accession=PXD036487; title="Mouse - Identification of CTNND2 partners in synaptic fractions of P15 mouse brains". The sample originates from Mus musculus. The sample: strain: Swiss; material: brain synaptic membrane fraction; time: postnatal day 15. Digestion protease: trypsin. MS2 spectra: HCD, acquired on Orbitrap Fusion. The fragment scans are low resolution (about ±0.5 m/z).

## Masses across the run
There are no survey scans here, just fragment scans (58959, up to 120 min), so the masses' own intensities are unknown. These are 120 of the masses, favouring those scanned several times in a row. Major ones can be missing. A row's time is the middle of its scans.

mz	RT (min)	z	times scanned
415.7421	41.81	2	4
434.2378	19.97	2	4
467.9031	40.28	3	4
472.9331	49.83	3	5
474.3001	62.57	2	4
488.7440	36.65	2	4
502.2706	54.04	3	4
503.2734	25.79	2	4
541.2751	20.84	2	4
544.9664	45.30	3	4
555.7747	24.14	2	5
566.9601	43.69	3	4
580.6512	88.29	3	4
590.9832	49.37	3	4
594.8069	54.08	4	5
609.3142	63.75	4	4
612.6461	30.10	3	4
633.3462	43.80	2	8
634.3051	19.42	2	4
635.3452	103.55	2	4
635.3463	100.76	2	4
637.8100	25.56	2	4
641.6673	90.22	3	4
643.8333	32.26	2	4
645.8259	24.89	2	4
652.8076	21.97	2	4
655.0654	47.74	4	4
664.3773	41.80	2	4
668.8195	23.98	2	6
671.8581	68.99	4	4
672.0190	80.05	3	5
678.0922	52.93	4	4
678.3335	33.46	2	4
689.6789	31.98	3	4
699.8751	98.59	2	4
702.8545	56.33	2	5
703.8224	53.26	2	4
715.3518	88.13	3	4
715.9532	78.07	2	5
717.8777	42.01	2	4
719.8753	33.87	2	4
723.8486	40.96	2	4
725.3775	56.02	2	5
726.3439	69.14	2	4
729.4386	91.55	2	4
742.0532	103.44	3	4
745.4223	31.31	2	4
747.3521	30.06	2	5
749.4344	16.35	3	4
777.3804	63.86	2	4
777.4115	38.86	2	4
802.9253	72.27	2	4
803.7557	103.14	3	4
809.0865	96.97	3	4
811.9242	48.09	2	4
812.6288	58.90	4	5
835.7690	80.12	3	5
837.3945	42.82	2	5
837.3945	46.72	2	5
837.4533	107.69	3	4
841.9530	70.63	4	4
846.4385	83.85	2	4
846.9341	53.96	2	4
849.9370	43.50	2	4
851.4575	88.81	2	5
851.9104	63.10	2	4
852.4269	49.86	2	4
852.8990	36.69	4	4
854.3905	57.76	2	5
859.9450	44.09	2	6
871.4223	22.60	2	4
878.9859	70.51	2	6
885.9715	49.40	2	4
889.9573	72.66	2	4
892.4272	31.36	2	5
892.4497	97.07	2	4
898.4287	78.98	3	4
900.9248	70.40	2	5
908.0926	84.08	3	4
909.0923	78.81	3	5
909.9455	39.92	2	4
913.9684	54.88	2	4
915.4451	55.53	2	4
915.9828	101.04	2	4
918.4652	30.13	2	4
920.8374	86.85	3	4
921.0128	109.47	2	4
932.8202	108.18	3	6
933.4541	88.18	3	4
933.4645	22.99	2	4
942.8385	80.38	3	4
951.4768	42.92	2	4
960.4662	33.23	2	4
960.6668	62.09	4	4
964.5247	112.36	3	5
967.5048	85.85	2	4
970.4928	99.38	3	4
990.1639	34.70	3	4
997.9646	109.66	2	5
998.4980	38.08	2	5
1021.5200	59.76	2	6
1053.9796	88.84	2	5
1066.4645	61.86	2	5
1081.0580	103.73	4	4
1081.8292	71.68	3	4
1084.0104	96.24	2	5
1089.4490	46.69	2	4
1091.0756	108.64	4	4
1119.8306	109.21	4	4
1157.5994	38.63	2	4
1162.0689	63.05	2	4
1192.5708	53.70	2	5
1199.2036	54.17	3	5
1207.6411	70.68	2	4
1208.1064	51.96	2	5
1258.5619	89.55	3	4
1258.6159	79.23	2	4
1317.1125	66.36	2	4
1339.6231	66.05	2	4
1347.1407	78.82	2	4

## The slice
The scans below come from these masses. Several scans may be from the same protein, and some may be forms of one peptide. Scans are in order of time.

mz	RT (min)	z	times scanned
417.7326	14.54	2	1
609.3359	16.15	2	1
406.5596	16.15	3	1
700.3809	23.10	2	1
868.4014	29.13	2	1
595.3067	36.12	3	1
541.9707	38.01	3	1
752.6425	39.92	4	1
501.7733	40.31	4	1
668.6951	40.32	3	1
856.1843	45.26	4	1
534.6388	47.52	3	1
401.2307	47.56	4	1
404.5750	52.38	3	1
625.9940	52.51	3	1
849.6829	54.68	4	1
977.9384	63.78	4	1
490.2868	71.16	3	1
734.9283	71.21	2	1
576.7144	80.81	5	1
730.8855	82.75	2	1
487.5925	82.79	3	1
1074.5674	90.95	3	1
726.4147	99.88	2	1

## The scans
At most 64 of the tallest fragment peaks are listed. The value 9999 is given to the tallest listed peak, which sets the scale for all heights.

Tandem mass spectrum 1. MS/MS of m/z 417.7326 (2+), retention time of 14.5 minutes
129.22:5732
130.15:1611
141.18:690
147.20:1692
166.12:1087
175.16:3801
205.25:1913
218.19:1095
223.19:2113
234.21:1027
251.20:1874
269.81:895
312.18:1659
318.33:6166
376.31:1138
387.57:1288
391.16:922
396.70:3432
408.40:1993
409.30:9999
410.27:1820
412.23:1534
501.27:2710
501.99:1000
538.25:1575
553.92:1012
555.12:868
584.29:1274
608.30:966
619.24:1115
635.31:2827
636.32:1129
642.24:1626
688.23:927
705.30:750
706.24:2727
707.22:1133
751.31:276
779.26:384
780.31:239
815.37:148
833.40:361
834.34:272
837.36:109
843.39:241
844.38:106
Putative IDs: {"KAPPEHR": 0.95}
Fragment assignments:
mz,ion
318.33,y5²⁺
175.16,y1
635.31,y5
706.24,y6
312.18,y2
642.24,b6-H2O
538.25,y4
376.31,b4-H2O
707.22,y6 isotope
636.32,y5 isotope
269.81,y4²⁺

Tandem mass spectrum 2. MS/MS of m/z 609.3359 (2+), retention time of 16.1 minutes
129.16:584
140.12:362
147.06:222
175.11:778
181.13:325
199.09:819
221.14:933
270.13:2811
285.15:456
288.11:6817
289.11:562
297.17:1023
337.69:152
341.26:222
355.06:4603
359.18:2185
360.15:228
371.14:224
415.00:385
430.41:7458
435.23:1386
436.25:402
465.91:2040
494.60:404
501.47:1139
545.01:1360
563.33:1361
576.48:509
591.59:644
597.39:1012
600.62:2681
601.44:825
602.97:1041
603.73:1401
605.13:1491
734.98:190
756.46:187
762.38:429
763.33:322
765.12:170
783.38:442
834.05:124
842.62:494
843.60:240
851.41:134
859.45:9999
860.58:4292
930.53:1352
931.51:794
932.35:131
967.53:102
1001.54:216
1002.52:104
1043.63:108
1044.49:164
Putative IDs: {"(ac)-SSAAPAKKPYR": 0.99}
Fragment assignments:
mz,ion
859.45,y7
430.41,y7²⁺
288.11,b3
860.58,y7 isotope
270.13,b3-H2O
600.62,precursor-H2O²⁺
359.18,b4
465.91,y8²⁺
435.23,y3
563.33,y4
545.01,y10²⁺
930.53,y8
501.47,y9²⁺
199.09,b2-H2O
931.51,y8 isotope
175.11,y1
842.62,y7-NH3
783.38,b8
762.38,y6
436.25,y3 isotope
843.60,y7-NH3 isotope
360.15,b4 isotope
341.26,b4-H2O
1001.54,y9
1043.63,b10
1002.52,y9 isotope

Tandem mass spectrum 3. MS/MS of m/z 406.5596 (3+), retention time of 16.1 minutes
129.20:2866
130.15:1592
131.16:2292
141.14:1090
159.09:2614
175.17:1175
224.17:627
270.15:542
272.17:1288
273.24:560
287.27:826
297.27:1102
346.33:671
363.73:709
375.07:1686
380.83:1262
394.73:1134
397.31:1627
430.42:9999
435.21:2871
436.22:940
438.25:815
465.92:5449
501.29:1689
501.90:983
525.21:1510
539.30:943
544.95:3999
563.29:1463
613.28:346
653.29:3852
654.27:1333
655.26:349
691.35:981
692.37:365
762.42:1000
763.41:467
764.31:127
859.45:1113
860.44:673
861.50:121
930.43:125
Same neutral mass as scan 2, in a different charge state and at about the same time. Shared peaks include that scan's y4, y6, y7, y7²⁺, y8, y8²⁺, y9²⁺ and y10²⁺.
Putative IDs: {"(ac)-SSAAPAKKPYR": 0.99}
Fragment assignments:
mz,ion
430.42,y7²⁺
465.92,y8²⁺
544.95,y10²⁺
435.21,y3
501.29,y9²⁺
563.29,y4
175.17,y1
859.45,y7
762.42,y6
691.35,y5
436.22,y3 isotope
287.27,y7³⁺
363.73,y10³⁺
860.44,y7 isotope
346.33,y5²⁺
270.15,b3-H2O
763.41,y6 isotope
692.37,y5 isotope
930.43,y8

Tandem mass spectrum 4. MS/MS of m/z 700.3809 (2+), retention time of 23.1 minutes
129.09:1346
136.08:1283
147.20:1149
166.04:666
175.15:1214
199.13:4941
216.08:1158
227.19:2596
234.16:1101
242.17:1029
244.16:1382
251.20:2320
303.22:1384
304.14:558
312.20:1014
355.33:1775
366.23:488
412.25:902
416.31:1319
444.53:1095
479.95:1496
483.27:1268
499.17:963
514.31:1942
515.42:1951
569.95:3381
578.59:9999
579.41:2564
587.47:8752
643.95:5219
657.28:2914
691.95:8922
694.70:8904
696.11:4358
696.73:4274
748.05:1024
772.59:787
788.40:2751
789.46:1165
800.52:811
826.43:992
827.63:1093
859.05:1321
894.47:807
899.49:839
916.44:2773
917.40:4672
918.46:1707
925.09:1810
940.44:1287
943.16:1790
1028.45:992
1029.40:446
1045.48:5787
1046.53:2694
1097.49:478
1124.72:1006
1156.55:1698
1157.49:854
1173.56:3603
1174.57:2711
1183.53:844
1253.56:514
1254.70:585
Putative IDs: {"LLQQENEELRK": 0.99}
Fragment assignments:
mz,ion
587.47,y9²⁺
1045.48,y8
643.95,y10²⁺
199.13,a2
917.40,y7
1173.56,y9
788.40,y6
1174.57,y9 isotope
1046.53,y8 isotope
227.19,b2
355.33,b3
918.46,y7 isotope
1156.55,y9-NH3
303.22,y2
129.09,y1-H2O
416.31,y3
483.27,b4
789.46,y6 isotope
147.20,y1
1028.45,y8-NH3
1157.49,y9-NH3 isotope
1253.56,b10
1097.49,b9
1029.40,y8-NH3 isotope

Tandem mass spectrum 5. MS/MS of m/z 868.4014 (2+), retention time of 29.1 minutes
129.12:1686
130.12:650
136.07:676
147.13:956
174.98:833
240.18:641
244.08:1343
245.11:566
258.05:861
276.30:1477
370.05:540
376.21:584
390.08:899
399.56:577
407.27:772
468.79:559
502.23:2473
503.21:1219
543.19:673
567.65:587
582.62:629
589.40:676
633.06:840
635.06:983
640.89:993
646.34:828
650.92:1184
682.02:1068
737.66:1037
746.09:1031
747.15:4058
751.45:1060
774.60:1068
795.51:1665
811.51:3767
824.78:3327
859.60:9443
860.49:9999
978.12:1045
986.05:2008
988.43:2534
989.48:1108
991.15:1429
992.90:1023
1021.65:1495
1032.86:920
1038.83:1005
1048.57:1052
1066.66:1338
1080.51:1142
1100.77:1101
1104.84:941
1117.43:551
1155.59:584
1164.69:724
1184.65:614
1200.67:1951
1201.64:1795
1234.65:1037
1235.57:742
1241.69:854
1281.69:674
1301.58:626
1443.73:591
Putative IDs: {"QDYEPVRSQMPEEK": 0.99}
Fragment assignments:
mz,ion
859.60,precursor-H2O²⁺
747.15,y12²⁺
502.23,y4
1200.67,y10
1201.64,y10 isotope
129.12,y1-H2O
795.51,b13²⁺ or y13-H2O²⁺
276.30,y2
244.08,b2
1234.65,b10
147.13,y1
390.08,b3-NH3
633.06,b5 or y5
407.27,b3
1235.57,b10 isotope
136.07,imm(Y)
1443.73,b12-NH3

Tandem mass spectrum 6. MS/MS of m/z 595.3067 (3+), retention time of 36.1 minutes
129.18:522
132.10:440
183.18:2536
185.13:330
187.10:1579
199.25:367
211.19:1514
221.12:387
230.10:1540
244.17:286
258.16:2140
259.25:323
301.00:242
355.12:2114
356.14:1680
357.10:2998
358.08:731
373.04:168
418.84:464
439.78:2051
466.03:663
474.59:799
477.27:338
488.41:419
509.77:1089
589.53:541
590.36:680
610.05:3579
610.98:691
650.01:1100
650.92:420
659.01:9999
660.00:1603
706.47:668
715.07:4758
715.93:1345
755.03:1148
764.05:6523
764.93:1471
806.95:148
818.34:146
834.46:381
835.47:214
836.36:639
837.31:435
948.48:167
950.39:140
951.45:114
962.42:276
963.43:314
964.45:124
Putative IDs: none found

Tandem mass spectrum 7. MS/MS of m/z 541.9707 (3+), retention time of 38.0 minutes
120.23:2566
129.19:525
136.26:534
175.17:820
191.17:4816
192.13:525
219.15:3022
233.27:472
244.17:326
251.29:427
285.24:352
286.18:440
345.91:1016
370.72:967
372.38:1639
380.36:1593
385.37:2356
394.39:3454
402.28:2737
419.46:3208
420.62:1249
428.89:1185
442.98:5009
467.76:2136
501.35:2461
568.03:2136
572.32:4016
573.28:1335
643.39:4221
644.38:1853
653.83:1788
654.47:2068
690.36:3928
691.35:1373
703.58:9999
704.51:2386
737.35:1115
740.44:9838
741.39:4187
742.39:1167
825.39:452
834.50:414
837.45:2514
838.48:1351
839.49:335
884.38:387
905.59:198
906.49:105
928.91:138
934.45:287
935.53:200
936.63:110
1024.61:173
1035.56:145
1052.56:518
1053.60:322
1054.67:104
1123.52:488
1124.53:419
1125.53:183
Putative IDs: {"AFVDRTPPPAAVVQR": 0.99}
Fragment assignments:
mz,ion
703.58,y13²⁺
740.44,y7
442.98,b8²⁺
191.17,a2
643.39,y6
741.39,y7 isotope
572.32,y5
690.36,b6
394.39,b7²⁺
419.46,y8²⁺
219.15,b2
402.28,y3
120.23,imm(F)
837.45,y8
501.35,y4
385.37,b7-H2O²⁺
467.76,y9²⁺
644.38,y6 isotope
653.83,y12²⁺
691.35,b6 isotope
838.48,y8 isotope
573.28,y5 isotope
345.91,b6²⁺
370.72,y7²⁺
175.17,y1
1052.56,b10
1123.52,b11
286.18,y2-NH3
251.29,y4²⁺
1124.53,b11 isotope
884.38,b8
285.24,y2-H2O
1053.60,b10 isotope
934.45,y9
935.53,y9 isotope
1035.56,y10

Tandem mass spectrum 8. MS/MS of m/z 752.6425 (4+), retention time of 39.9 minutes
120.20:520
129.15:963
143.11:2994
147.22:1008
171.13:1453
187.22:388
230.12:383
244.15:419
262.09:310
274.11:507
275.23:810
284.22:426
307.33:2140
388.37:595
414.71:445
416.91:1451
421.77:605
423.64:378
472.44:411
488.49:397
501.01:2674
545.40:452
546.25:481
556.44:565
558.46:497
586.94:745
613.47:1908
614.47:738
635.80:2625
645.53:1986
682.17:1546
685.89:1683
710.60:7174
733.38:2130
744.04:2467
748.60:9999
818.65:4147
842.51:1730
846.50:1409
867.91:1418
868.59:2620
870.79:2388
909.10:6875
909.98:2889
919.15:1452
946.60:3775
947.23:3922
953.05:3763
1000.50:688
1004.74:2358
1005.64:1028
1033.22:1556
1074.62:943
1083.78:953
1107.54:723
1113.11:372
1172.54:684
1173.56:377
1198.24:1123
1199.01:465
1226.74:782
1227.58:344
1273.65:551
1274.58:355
Putative IDs: {"GIIDSTHTEQRQVVAVTGDGTNDGPALKK": 0.99}
Fragment assignments:
mz,ion
748.60,precursor-H2O⁴⁺
909.10,y26³⁺
818.65,b15²⁺
947.23,b18²⁺
946.60,y27³⁺
143.11,a2
501.01,y10²⁺
870.79,y25³⁺
1004.74,b19²⁺
307.33,y6²⁺
733.38,b13²⁺
613.47,y6
842.51,y8
1033.22,b20²⁺
171.13,b2
867.91,b16²⁺
1198.24,b23²⁺
147.22,y1
129.15,y1-H2O
1083.78,b21²⁺
1074.62,b21-H2O²⁺
275.23,y2
1226.74,b24²⁺
586.94,y12²⁺
614.47,y6 isotope
1000.50,y10
1172.54,y12
421.77,y8²⁺
388.37,y3
556.44,y5
1273.65,y13
558.46,y11²⁺
284.22,b3
472.44,y9²⁺
230.12,y4²⁺
1173.56,y12 isotope
1274.58,y13 isotope

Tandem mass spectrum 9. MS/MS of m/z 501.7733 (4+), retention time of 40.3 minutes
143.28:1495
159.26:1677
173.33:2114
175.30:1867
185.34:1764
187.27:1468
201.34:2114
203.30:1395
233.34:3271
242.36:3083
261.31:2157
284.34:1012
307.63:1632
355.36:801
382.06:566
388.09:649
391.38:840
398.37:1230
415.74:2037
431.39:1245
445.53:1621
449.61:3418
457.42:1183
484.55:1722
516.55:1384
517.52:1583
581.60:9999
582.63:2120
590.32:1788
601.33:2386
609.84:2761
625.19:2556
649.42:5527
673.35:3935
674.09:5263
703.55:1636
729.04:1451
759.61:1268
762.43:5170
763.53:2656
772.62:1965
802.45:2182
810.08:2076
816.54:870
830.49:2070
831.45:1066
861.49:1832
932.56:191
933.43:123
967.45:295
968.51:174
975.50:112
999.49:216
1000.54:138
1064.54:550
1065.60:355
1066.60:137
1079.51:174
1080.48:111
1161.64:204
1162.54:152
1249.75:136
Putative IDs: {"LSPYPTPSPPHPLYPGRK": 0.99}
Fragment assignments:
mz,ion
581.60,y10²⁺
673.35,y12²⁺
449.61,y12³⁺
625.19,y11²⁺ or y17-H2O³⁺
830.49,y7
415.74,y7²⁺
772.62,y14²⁺
484.55,y8²⁺
457.42,y4
831.45,y7 isotope
388.09,y10³⁺
1064.54,y9
1065.60,y9 isotope
967.45,y8
1161.64,y10
968.51,y8 isotope
1162.54,y10 isotope

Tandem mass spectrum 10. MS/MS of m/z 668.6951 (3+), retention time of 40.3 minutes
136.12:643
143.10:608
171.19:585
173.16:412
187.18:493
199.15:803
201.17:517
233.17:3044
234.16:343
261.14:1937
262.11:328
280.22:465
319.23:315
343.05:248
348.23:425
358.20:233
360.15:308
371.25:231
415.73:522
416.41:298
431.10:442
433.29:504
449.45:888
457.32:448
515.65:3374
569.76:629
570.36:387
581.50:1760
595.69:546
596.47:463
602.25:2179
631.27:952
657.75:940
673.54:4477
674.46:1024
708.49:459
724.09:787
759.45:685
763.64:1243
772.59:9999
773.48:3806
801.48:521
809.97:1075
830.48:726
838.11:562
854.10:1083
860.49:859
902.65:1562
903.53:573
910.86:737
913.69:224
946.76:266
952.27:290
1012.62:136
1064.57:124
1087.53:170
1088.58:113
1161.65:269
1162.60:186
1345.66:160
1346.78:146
Same neutral mass as scan 9, at another charge and at about the same time. The peaks in common include scan 9's y7, y7²⁺, y9, y10, y10²⁺, y12²⁺, y12³⁺ and y14²⁺.
Putative IDs: {"LSPYPTPSPPHPLYPGRK": 0.99}
Fragment assignments:
mz,ion
772.59,y14²⁺
673.54,y12²⁺
515.65,y14³⁺
602.25,y16³⁺ or y5-H2O
581.50,y10²⁺
902.65,y16²⁺
763.64,y14-H2O²⁺
854.10,y15²⁺
631.27,y17³⁺ or a6
449.45,y12³⁺
724.09,y13²⁺
830.48,y7
136.12,imm(Y)
569.76,y15³⁺
415.73,y7²⁺
201.17,b2
433.29,a4
280.22,b3-H2O
457.32,y4
173.16,a2
360.15,y3
1161.65,y10
1162.60,y10 isotope
1345.66,y12
1346.78,y12 isotope
1064.57,y9

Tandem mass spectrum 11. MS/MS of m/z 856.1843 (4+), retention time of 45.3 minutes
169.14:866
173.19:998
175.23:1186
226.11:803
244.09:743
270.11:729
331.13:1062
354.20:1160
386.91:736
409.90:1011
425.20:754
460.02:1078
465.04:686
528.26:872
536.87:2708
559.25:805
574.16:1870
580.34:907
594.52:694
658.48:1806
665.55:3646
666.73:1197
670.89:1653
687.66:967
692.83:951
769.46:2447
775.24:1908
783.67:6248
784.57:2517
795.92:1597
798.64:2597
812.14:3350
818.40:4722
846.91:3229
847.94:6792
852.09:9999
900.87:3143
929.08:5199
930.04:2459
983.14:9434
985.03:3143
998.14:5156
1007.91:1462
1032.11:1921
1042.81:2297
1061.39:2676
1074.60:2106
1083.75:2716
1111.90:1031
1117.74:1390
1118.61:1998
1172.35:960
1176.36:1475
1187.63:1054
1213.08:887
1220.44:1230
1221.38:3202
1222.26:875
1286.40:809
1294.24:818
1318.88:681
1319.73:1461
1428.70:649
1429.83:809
Putative IDs: {"TAFGRDSLPELQLHFSPGHSTAPPPSPHRER": 0.90}
Fragment assignments:
mz,ion
847.94,b15-H2O²⁺
783.67,y21³⁺ or b14²⁺
929.08,y17²⁺
665.55,y18³⁺
812.14,y15²⁺
900.87,b16²⁺
536.87,y9²⁺
1074.60,b10
658.48,b12²⁺
175.23,y1
460.02,y3
1187.63,b11
173.19,b2
580.34,y4-NH3
425.20,b8²⁺
594.52,b11²⁺
1428.70,b13

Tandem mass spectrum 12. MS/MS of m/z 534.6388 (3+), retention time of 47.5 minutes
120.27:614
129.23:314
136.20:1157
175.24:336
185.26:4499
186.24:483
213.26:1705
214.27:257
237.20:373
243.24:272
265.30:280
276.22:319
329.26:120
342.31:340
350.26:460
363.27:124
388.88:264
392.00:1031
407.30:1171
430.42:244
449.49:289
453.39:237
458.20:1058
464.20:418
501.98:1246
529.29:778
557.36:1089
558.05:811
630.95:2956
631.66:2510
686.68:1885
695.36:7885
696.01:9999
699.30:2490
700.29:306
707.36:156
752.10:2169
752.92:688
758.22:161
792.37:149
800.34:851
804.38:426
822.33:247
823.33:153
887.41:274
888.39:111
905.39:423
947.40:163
Putative IDs: {"VIEFSEDKIRIPR": 0.99}
Fragment assignments:
mz,ion
695.36,y11²⁺
185.26,a2
630.95,y10²⁺
752.10,y12²⁺
686.68,y11-H2O²⁺ or y11-NH3²⁺
213.26,b2
501.98,y12³⁺
557.36,y9²⁺
392.00,y6²⁺
120.27,imm(F)
464.20,y11³⁺
342.31,b3
175.24,y1
449.49,y7²⁺

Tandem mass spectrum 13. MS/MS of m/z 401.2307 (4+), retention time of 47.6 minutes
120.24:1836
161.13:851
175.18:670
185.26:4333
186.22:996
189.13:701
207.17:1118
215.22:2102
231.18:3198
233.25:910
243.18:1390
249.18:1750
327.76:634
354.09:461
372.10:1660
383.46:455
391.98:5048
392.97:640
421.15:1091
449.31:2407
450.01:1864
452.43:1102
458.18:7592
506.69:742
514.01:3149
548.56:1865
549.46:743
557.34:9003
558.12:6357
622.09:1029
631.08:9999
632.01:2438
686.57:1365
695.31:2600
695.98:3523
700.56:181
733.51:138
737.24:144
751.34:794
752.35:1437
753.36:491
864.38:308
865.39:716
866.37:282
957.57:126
Same neutral mass as scan 12, in a different charge state and at about the same time. Shared peaks include that scan's y1, y6²⁺, y7²⁺, y9²⁺, y10²⁺, y11²⁺ and y12²⁺.
Putative IDs: {"VIEFSEDKIRIPR": 0.99}
Fragment assignments:
mz,ion
631.08,y10²⁺
557.34,y9²⁺
391.98,y6²⁺
185.26,a2
514.01,y8²⁺
695.31,y11²⁺
449.31,y7²⁺
548.56,y9-H2O²⁺
120.24,imm(F)
372.10,y9³⁺
752.35,y12²⁺
686.57,y11-H2O²⁺
421.15,y10³⁺
622.09,y10-H2O²⁺
175.18,y1
327.76,y5²⁺

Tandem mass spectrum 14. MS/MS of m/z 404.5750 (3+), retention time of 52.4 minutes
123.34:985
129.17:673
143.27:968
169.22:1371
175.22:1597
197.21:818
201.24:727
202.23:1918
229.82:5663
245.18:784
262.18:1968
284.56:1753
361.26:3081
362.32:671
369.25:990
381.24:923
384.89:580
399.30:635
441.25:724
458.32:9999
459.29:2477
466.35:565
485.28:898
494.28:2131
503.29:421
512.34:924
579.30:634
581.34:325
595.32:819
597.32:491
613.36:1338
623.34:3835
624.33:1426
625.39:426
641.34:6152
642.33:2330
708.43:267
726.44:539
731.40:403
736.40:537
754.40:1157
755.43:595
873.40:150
Putative IDs: {"ELRLEIPVSR": 0.99}
Fragment assignments:
mz,ion
458.32,y4
641.34,b5
229.82,y4²⁺
623.34,b5-H2O
361.26,y3
459.29,y4 isotope
642.33,b5 isotope
494.28,b4-H2O
262.18,y2
175.22,y1
624.33,b5-H2O isotope
754.40,b6
512.34,b4
381.24,b3-H2O
485.28,y8²⁺
245.18,y2-NH3
441.25,y4-NH3
362.32,y3 isotope
399.30,b3
755.43,b6 isotope
736.40,b6-H2O

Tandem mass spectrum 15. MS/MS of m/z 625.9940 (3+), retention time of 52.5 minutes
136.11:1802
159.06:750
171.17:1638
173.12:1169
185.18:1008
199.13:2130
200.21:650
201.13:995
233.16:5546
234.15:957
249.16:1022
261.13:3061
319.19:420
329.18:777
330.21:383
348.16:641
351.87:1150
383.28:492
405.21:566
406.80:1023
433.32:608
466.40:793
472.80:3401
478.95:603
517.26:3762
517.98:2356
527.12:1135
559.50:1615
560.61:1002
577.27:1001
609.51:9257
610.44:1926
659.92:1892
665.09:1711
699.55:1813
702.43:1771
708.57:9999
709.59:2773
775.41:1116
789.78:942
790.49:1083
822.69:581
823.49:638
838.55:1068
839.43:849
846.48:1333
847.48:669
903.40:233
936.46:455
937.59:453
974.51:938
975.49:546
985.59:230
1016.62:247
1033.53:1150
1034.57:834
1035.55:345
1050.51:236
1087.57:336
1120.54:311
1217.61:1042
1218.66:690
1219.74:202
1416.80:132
Relative to scan 10, this peptide measures about 128.10 Da lighter. The peaks in common include that scan's b2. Moved by the same mass, divided by the ion's charge: that scan's y4 to 329.18 (y3 here), y7 to 702.43 (y6 here), y7²⁺ to 351.87 (y6²⁺ here), y9 to 936.46 (y8 here), y10 to 1033.53 (y9 here).
Putative IDs: {"LSPYPTPSPPHPLYPGR": 0.99}
Fragment assignments:
mz,ion
708.57,y13²⁺
609.51,y11²⁺
517.26,y9²⁺
472.80,y13³⁺
659.92,y12²⁺
699.55,y13-H2O²⁺
136.11,imm(Y)
702.43,y6
559.50,y15³⁺
173.12,a2
351.87,y6²⁺
1033.53,y9
527.12,y14³⁺
838.55,y15²⁺
1217.61,y11
406.80,y11³⁺
201.13,b2
789.78,y14²⁺
1034.57,y9 isotope
329.18,y3
1218.66,y11 isotope
433.32,a4
936.46,y8
1120.54,y10
1016.62,y9-NH3

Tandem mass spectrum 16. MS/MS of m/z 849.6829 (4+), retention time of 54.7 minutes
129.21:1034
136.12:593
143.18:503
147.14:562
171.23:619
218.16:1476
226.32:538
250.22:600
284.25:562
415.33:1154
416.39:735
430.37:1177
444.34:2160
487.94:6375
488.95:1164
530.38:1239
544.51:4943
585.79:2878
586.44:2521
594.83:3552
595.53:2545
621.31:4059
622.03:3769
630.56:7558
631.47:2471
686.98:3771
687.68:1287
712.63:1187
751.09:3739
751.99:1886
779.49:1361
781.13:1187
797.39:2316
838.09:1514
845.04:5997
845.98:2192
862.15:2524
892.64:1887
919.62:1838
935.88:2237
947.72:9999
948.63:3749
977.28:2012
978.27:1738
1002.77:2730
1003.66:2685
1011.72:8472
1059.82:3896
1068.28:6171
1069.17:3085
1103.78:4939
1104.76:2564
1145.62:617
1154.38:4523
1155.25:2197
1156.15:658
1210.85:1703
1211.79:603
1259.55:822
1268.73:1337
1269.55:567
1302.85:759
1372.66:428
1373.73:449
Putative IDs: {"LRSFSMHDLTAIQGDEPVGHRPYQTLPEAK with an M+2 precursor": 0.80, "LRSFSMHDLTAIQGDEPVGHRPYQ(deam)TLPEAK with an M+1 precursor": 0.10}
The 1 Da shift has two readings: isotope or deamidation.
Fragment assignments, assuming the first:
mz,ion
947.72,y17²⁺
1011.72,y18²⁺
630.56,b11²⁺
487.94,b8²⁺
1068.28,y19²⁺
845.04,precursor-H2O⁴⁺
544.51,b9²⁺
1103.78,y20²⁺
1154.38,y21²⁺
1059.82,b28³⁺
686.98,b12²⁺
751.09,b13²⁺
594.83,b10²⁺
444.34,y4
892.64,b16-H2O²⁺
1210.85,y22²⁺
218.16,y2
779.49,b14²⁺
712.63,y19³⁺
430.37,b7²⁺
129.21,y1-H2O
1259.55,b11
136.12,imm(Y)
147.14,y1
1373.73,b12 isotope
1372.66,b12

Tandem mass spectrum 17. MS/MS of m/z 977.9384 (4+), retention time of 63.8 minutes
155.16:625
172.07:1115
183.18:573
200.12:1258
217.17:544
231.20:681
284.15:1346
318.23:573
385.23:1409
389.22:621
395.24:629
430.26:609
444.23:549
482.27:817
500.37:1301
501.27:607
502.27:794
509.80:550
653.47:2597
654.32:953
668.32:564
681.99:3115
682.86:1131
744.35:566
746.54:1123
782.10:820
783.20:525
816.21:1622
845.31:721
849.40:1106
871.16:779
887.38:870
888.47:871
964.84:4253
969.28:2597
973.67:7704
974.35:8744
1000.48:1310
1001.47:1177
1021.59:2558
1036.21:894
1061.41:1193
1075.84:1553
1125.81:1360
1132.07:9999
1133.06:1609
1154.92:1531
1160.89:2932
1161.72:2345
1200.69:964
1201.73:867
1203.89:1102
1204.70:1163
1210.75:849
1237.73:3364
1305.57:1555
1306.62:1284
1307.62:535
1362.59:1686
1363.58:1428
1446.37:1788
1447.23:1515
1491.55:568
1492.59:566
Putative IDs: {"QATESPAYGIPLKDGSEQTDEEAEGPFSDDEMVTHK": 0.90}
Fragment assignments:
mz,ion
974.35,y8
973.67,precursor-H2O⁴⁺
964.84,y26³⁺
681.99,y12²⁺
1160.89,y32³⁺
653.47,y11²⁺
1446.37,y26²⁺
1362.59,y12
1305.57,y11
1075.84,y29³⁺
1363.58,y12 isotope
385.23,y3
284.15,y2
1000.48,b10-H2O
1306.62,y11 isotope
200.12,b2
1061.41,y9
746.54,y13²⁺
172.07,a2
1203.89,y33³⁺
1200.69,b23-H2O²⁺ or a12
1036.21,b20-H2O²⁺
888.47,b9-NH3 or y24-H2O³⁺
887.38,b9-H2O
782.10,y14²⁺
183.18,b2-NH3
1491.55,y13
1492.59,y13 isotope
744.35,y6
668.32,b7-NH3
509.80,b10²⁺

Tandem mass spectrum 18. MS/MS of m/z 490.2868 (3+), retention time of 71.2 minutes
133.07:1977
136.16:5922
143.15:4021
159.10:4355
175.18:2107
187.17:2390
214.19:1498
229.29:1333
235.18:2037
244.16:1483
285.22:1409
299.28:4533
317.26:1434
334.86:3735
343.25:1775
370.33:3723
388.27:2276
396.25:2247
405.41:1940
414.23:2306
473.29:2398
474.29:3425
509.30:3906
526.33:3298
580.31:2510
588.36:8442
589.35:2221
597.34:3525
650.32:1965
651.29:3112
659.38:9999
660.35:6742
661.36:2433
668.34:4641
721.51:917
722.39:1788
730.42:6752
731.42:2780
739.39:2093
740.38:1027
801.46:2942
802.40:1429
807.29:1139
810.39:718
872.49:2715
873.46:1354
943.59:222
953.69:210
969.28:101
Putative IDs: {"QGLNLAAAAAVTAAVK": 0.99}
Fragment assignments:
mz,ion
659.38,y7
588.36,y6
730.42,y8
668.34,b7
159.10,y3²⁺
509.30,b5-NH3
334.86,b7²⁺
370.33,b8²⁺
597.34,b6
526.33,b5
651.29,b7-NH3
801.46,y9
731.42,y8 isotope
872.49,y10
580.31,b6-NH3
388.27,y4
396.25,b4-NH3
589.35,y6 isotope
739.39,b8
650.32,b7-H2O
722.39,b8-NH3
317.26,y3
802.40,y9 isotope
873.46,y10 isotope
740.38,b8 isotope
810.39,b9
943.59,y11

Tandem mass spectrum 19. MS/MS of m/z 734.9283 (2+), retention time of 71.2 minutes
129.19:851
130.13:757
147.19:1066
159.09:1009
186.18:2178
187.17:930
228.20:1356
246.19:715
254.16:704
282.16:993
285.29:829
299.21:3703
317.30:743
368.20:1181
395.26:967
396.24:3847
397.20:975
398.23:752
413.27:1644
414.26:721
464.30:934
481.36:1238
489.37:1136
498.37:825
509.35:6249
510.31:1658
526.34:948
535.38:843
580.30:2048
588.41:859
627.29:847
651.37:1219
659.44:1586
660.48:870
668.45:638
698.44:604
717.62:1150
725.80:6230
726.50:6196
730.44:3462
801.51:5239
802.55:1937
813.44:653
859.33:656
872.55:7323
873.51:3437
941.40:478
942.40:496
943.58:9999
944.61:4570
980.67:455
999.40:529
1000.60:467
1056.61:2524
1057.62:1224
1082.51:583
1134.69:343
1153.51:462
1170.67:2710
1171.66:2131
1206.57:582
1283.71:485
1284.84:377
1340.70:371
Same neutral mass as scan 18, in a different charge state and at about the same time. Recurring here: scan 18's b7, y3, y6, y7, y8, y9, y10 and y11.
Putative IDs: {"QGLNLAAAAAVTAAVK": 0.99}
Fragment assignments:
mz,ion
943.58,y11
872.55,y10
509.35,b5-NH3
725.80,precursor-H2O²⁺
801.51,y9
944.61,y11 isotope
396.24,b4-NH3
299.21,b3
730.44,y8
873.51,y10 isotope
1170.67,y13
1056.61,y12
186.18,b2
1171.66,y13 isotope
580.30,b6-NH3
802.55,y9 isotope
510.31,b5-NH3 isotope
413.27,b4
659.44,y7
228.20,y2-H2O
1057.62,y12 isotope
651.37,b7-NH3
489.37,y5
147.19,y1
282.16,b3-NH3
397.20,b4-NH3 isotope
395.26,b4-H2O
526.34,b5
660.48,y7 isotope
588.41,y6
129.19,y1-H2O
498.37,a5
317.30,y3
246.19,y2
668.45,b7
1206.57,b14-NH3
1283.71,y14
980.67,b11
1284.84,y14 isotope
1340.70,y15
1134.69,b13-H2O

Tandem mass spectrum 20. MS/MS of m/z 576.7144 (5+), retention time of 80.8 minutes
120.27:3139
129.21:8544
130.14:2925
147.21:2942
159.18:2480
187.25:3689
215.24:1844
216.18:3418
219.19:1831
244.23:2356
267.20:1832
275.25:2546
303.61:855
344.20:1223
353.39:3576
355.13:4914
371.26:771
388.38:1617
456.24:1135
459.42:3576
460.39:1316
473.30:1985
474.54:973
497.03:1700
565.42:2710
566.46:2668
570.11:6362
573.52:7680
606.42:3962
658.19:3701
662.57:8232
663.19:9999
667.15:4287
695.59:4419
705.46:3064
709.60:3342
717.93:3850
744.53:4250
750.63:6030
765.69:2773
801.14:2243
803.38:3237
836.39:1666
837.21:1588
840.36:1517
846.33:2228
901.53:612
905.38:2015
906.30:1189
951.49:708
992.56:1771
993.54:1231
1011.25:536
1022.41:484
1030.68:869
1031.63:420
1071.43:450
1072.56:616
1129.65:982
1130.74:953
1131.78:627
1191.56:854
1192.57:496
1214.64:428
Putative IDs: {"TNQELEDKLHALASLSHSWIFAIKK": 0.99}
Fragment assignments:
mz,ion
129.21,y1-H2O
573.52,precursor-H2O⁵⁺
744.53,y13²⁺
606.42,y5
459.42,y4
216.18,b2
803.38,y21³⁺
120.27,imm(F)
147.21,y1
765.69,y20³⁺
565.42,y9²⁺
275.25,y2
159.18,imm(W)
801.14,y14²⁺
846.33,y22³⁺
905.38,y16²⁺ or y7
473.30,b4
992.56,y8
497.03,y8²⁺ or y13³⁺
836.39,y15²⁺
388.38,y3
460.39,y4 isotope
993.54,y8 isotope
344.20,b3
456.24,b4-NH3
1129.65,y9
1191.56,b10-NH3
371.26,y3-NH3
1192.57,b10-NH3 isotope
1071.43,b9

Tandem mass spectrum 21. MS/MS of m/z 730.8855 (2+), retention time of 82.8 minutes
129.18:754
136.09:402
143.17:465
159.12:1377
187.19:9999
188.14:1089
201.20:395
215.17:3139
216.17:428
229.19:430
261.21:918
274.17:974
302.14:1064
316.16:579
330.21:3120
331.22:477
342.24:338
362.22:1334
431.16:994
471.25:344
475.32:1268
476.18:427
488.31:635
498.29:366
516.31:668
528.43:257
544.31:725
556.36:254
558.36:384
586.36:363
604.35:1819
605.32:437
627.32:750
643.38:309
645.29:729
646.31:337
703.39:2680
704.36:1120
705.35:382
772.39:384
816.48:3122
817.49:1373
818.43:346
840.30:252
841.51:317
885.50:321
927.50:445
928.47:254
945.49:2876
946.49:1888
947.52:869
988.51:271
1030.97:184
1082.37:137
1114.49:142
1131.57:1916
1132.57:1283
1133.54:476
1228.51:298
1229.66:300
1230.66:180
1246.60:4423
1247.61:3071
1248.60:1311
Putative IDs: {"TLDWEIVELTNK": 0.99}
Fragment assignments:
mz,ion
187.19,a2
1246.60,y10
215.17,b2
816.48,y7
330.21,b3
1247.61,y10 isotope
945.49,y8
703.39,y6
1131.57,y9
946.49,y8 isotope
604.35,y5
159.12,imm(W)
817.49,y7 isotope
362.22,y3
1132.57,y9 isotope
475.32,y4
704.36,y6 isotope
302.14,a3
261.21,y2
129.18,y1-H2O
627.32,b5-H2O
645.29,b5
516.31,b4
488.31,a4
927.50,y8-H2O
605.32,y5 isotope
476.18,y4 isotope
498.29,b4-H2O
586.36,y5-H2O
646.31,b5 isotope
1229.66,y10-NH3
1230.66,y10-NH3 isotope

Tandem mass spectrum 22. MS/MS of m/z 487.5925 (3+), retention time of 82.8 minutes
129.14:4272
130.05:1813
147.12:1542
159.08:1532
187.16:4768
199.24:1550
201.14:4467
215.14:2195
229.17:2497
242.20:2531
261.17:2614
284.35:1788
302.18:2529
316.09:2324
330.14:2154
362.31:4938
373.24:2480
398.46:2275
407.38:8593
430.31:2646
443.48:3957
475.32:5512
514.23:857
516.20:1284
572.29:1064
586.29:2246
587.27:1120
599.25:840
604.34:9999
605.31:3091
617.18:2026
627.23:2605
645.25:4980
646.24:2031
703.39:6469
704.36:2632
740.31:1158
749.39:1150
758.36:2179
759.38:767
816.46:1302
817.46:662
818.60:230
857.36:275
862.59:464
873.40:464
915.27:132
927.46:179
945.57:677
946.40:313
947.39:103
The same neutral mass as scan 21, in a different charge state and at about the same time. Recurring here: scan 21's b5, y2, y3, y4, y5, y6, y7 and y8.
Putative IDs: {"TLDWEIVELTNK": 0.99}
Fragment assignments:
mz,ion
604.34,y5
703.39,y6
475.32,y4
645.25,b5
362.31,y3
187.16,a2
129.14,y1-H2O
605.31,y5 isotope
704.36,y6 isotope
261.17,y2
627.23,b5-H2O
302.18,a3
586.29,y5-H2O
215.14,b2
758.36,b6
330.14,b3
646.24,b5 isotope
147.12,y1
159.08,imm(W)
816.46,y7
516.20,b4
759.38,b6 isotope
945.57,y8
817.46,y7 isotope
946.40,y8 isotope
857.36,b7

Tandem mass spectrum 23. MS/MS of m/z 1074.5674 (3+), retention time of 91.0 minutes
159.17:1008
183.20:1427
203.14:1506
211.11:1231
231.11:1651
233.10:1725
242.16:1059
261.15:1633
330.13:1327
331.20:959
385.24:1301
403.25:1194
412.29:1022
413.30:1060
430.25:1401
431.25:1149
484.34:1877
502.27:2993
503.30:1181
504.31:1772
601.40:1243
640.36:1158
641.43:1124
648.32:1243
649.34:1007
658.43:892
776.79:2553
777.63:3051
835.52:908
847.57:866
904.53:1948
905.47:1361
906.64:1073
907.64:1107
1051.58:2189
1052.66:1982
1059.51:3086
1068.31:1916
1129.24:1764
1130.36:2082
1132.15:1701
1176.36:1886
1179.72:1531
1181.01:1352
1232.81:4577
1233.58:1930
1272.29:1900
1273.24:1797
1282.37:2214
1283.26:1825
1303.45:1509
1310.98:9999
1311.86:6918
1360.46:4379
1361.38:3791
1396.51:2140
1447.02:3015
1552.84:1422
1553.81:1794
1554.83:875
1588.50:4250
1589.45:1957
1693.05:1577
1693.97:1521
Putative IDs: {"MVVTAVGVNSQTGIIFTLLGAGGEEEEKKDK with an M+1 precursor": 0.90}
Fragment assignments:
mz,ion
1310.98,y25²⁺
1232.81,y23²⁺
1360.46,y26²⁺
1059.51,y20-H2O²⁺ or y20-NH3²⁺
502.27,b5
1282.37,y24²⁺
484.34,b5-H2O
1132.15,y21²⁺
231.11,b2
203.14,a2
330.13,b3
601.40,b6
403.25,a4
503.30,b5 isotope
640.36,b7-H2O
907.64,b18-H2O²⁺ or y26³⁺
413.30,b4-H2O
658.43,b7

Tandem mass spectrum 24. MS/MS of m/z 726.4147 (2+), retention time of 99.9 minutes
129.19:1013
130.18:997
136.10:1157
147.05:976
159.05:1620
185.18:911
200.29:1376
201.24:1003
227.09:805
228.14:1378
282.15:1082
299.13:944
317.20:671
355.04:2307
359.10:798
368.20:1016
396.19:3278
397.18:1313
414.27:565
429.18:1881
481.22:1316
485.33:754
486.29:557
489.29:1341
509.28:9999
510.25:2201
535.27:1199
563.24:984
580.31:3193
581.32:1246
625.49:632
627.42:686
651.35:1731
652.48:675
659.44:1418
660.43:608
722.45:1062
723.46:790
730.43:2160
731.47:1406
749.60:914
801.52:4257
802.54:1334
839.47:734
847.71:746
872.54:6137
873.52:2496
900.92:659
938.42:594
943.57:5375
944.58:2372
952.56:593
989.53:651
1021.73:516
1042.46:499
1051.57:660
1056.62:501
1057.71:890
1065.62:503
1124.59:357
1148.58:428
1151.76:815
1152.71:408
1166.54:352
Relative to scan 18, the neutral mass is about 17.02 Da lighter. Shared peaks include that scan's y3, y7, y8, y9, y10 and y11. Shifted by that mass: that scan's b5 to 509.28, b6 to 580.31, b7 to 651.35, b8 to 722.45.
Putative IDs: {"(pyro)-QGLNLAAAAAVTAAVK": 0.99}
Fragment assignments:
mz,ion
509.28,b5
872.54,y10
943.57,y11
801.52,y9
396.19,b4
580.31,b6
873.52,y10 isotope
944.58,y11 isotope
510.25,b5 isotope
730.43,y8
651.35,b7
659.44,y7
228.14,y2-H2O
489.29,y5
802.54,y9 isotope
481.22,a5
581.32,b6 isotope
282.15,b3
722.45,b8
368.20,a4
129.19,y1-H2O
563.24,b6-NH3
147.05,y1
299.13,y3-H2O
652.48,b7 isotope
317.20,y3
660.43,y7 isotope
1056.62,y12

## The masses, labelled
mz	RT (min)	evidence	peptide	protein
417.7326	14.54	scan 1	KAPPEHR	Tjap1
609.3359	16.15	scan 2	(ac)-SSAAPAKKPYR	Tjap1
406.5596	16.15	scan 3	(ac)-SSAAPAKKPYR	Tjap1
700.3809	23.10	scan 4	LLQQENEELRK	Tjap1
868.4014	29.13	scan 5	QDYEPVRSQMPEEK	Atp2b2
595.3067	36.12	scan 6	unknown	-
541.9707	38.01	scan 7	AFVDRTPPPAAVVQR	Tjap1
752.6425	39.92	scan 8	GIIDSTHTEQRQVVAVTGDGTNDGPALKK	Atp2b2
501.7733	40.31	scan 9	LSPYPTPSPPHPLYPGRK	Tjap1
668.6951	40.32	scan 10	LSPYPTPSPPHPLYPGRK	Tjap1
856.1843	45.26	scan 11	TAFGRDSLPELQLHFSPGHSTAPPPSPHRER	Tjap1
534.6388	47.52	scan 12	VIEFSEDKIRIPR	Tjap1
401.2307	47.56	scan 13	VIEFSEDKIRIPR	Tjap1
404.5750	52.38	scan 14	ELRLEIPVSR	Tjap1
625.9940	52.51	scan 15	LSPYPTPSPPHPLYPGR	Tjap1
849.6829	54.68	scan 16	LRSFSMHDLTAIQGDEPVGHRPYQTLPEAK with an M+2 precursor (uncertain)	Reep3
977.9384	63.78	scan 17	QATESPAYGIPLKDGSEQTDEEAEGPFSDDEMVTHK	Reep3
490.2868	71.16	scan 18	QGLNLAAAAAVTAAVK	Reep3
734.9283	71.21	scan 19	QGLNLAAAAAVTAAVK	Reep3
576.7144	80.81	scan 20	TNQELEDKLHALASLSHSWIFAIKK	Tjap1
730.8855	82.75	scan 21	TLDWEIVELTNK	Tjap1
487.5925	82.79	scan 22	TLDWEIVELTNK	Tjap1
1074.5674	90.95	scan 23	MVVTAVGVNSQTGIIFTLLGAGGEEEEKKDK with an M+1 precursor	Atp2b2
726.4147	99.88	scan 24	(pyro)-QGLNLAAAAAVTAAVK	Reep3

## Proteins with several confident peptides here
- Scans 1, 2, 3, 4, 7, 9, 10, 11, 12, 13, 14, 15, 20, 21 and 22: 11 peptides of Tight junction-associated protein 1 (Tjap1, Q9DCD5). These scans cover residues 2-29, 44-54, 108-132, 139-150, 308-338 and 412-457 of its 549 residues.
- Scans 5, 8 and 23: 3 peptides of Plasma membrane calcium-transporting ATPase 2 (Atp2b2, Q9R0K7). These scans cover residues 271-301, 537-550 and 757-785 of its 1198 residues.
- Scans 16, 17, 18, 19 and 24: 3 peptides of Receptor expression-enhancing protein 3 (Reep3, Q99KK1). These scans cover residues 124-139, 148-177 and 182-217 of its 254 residues.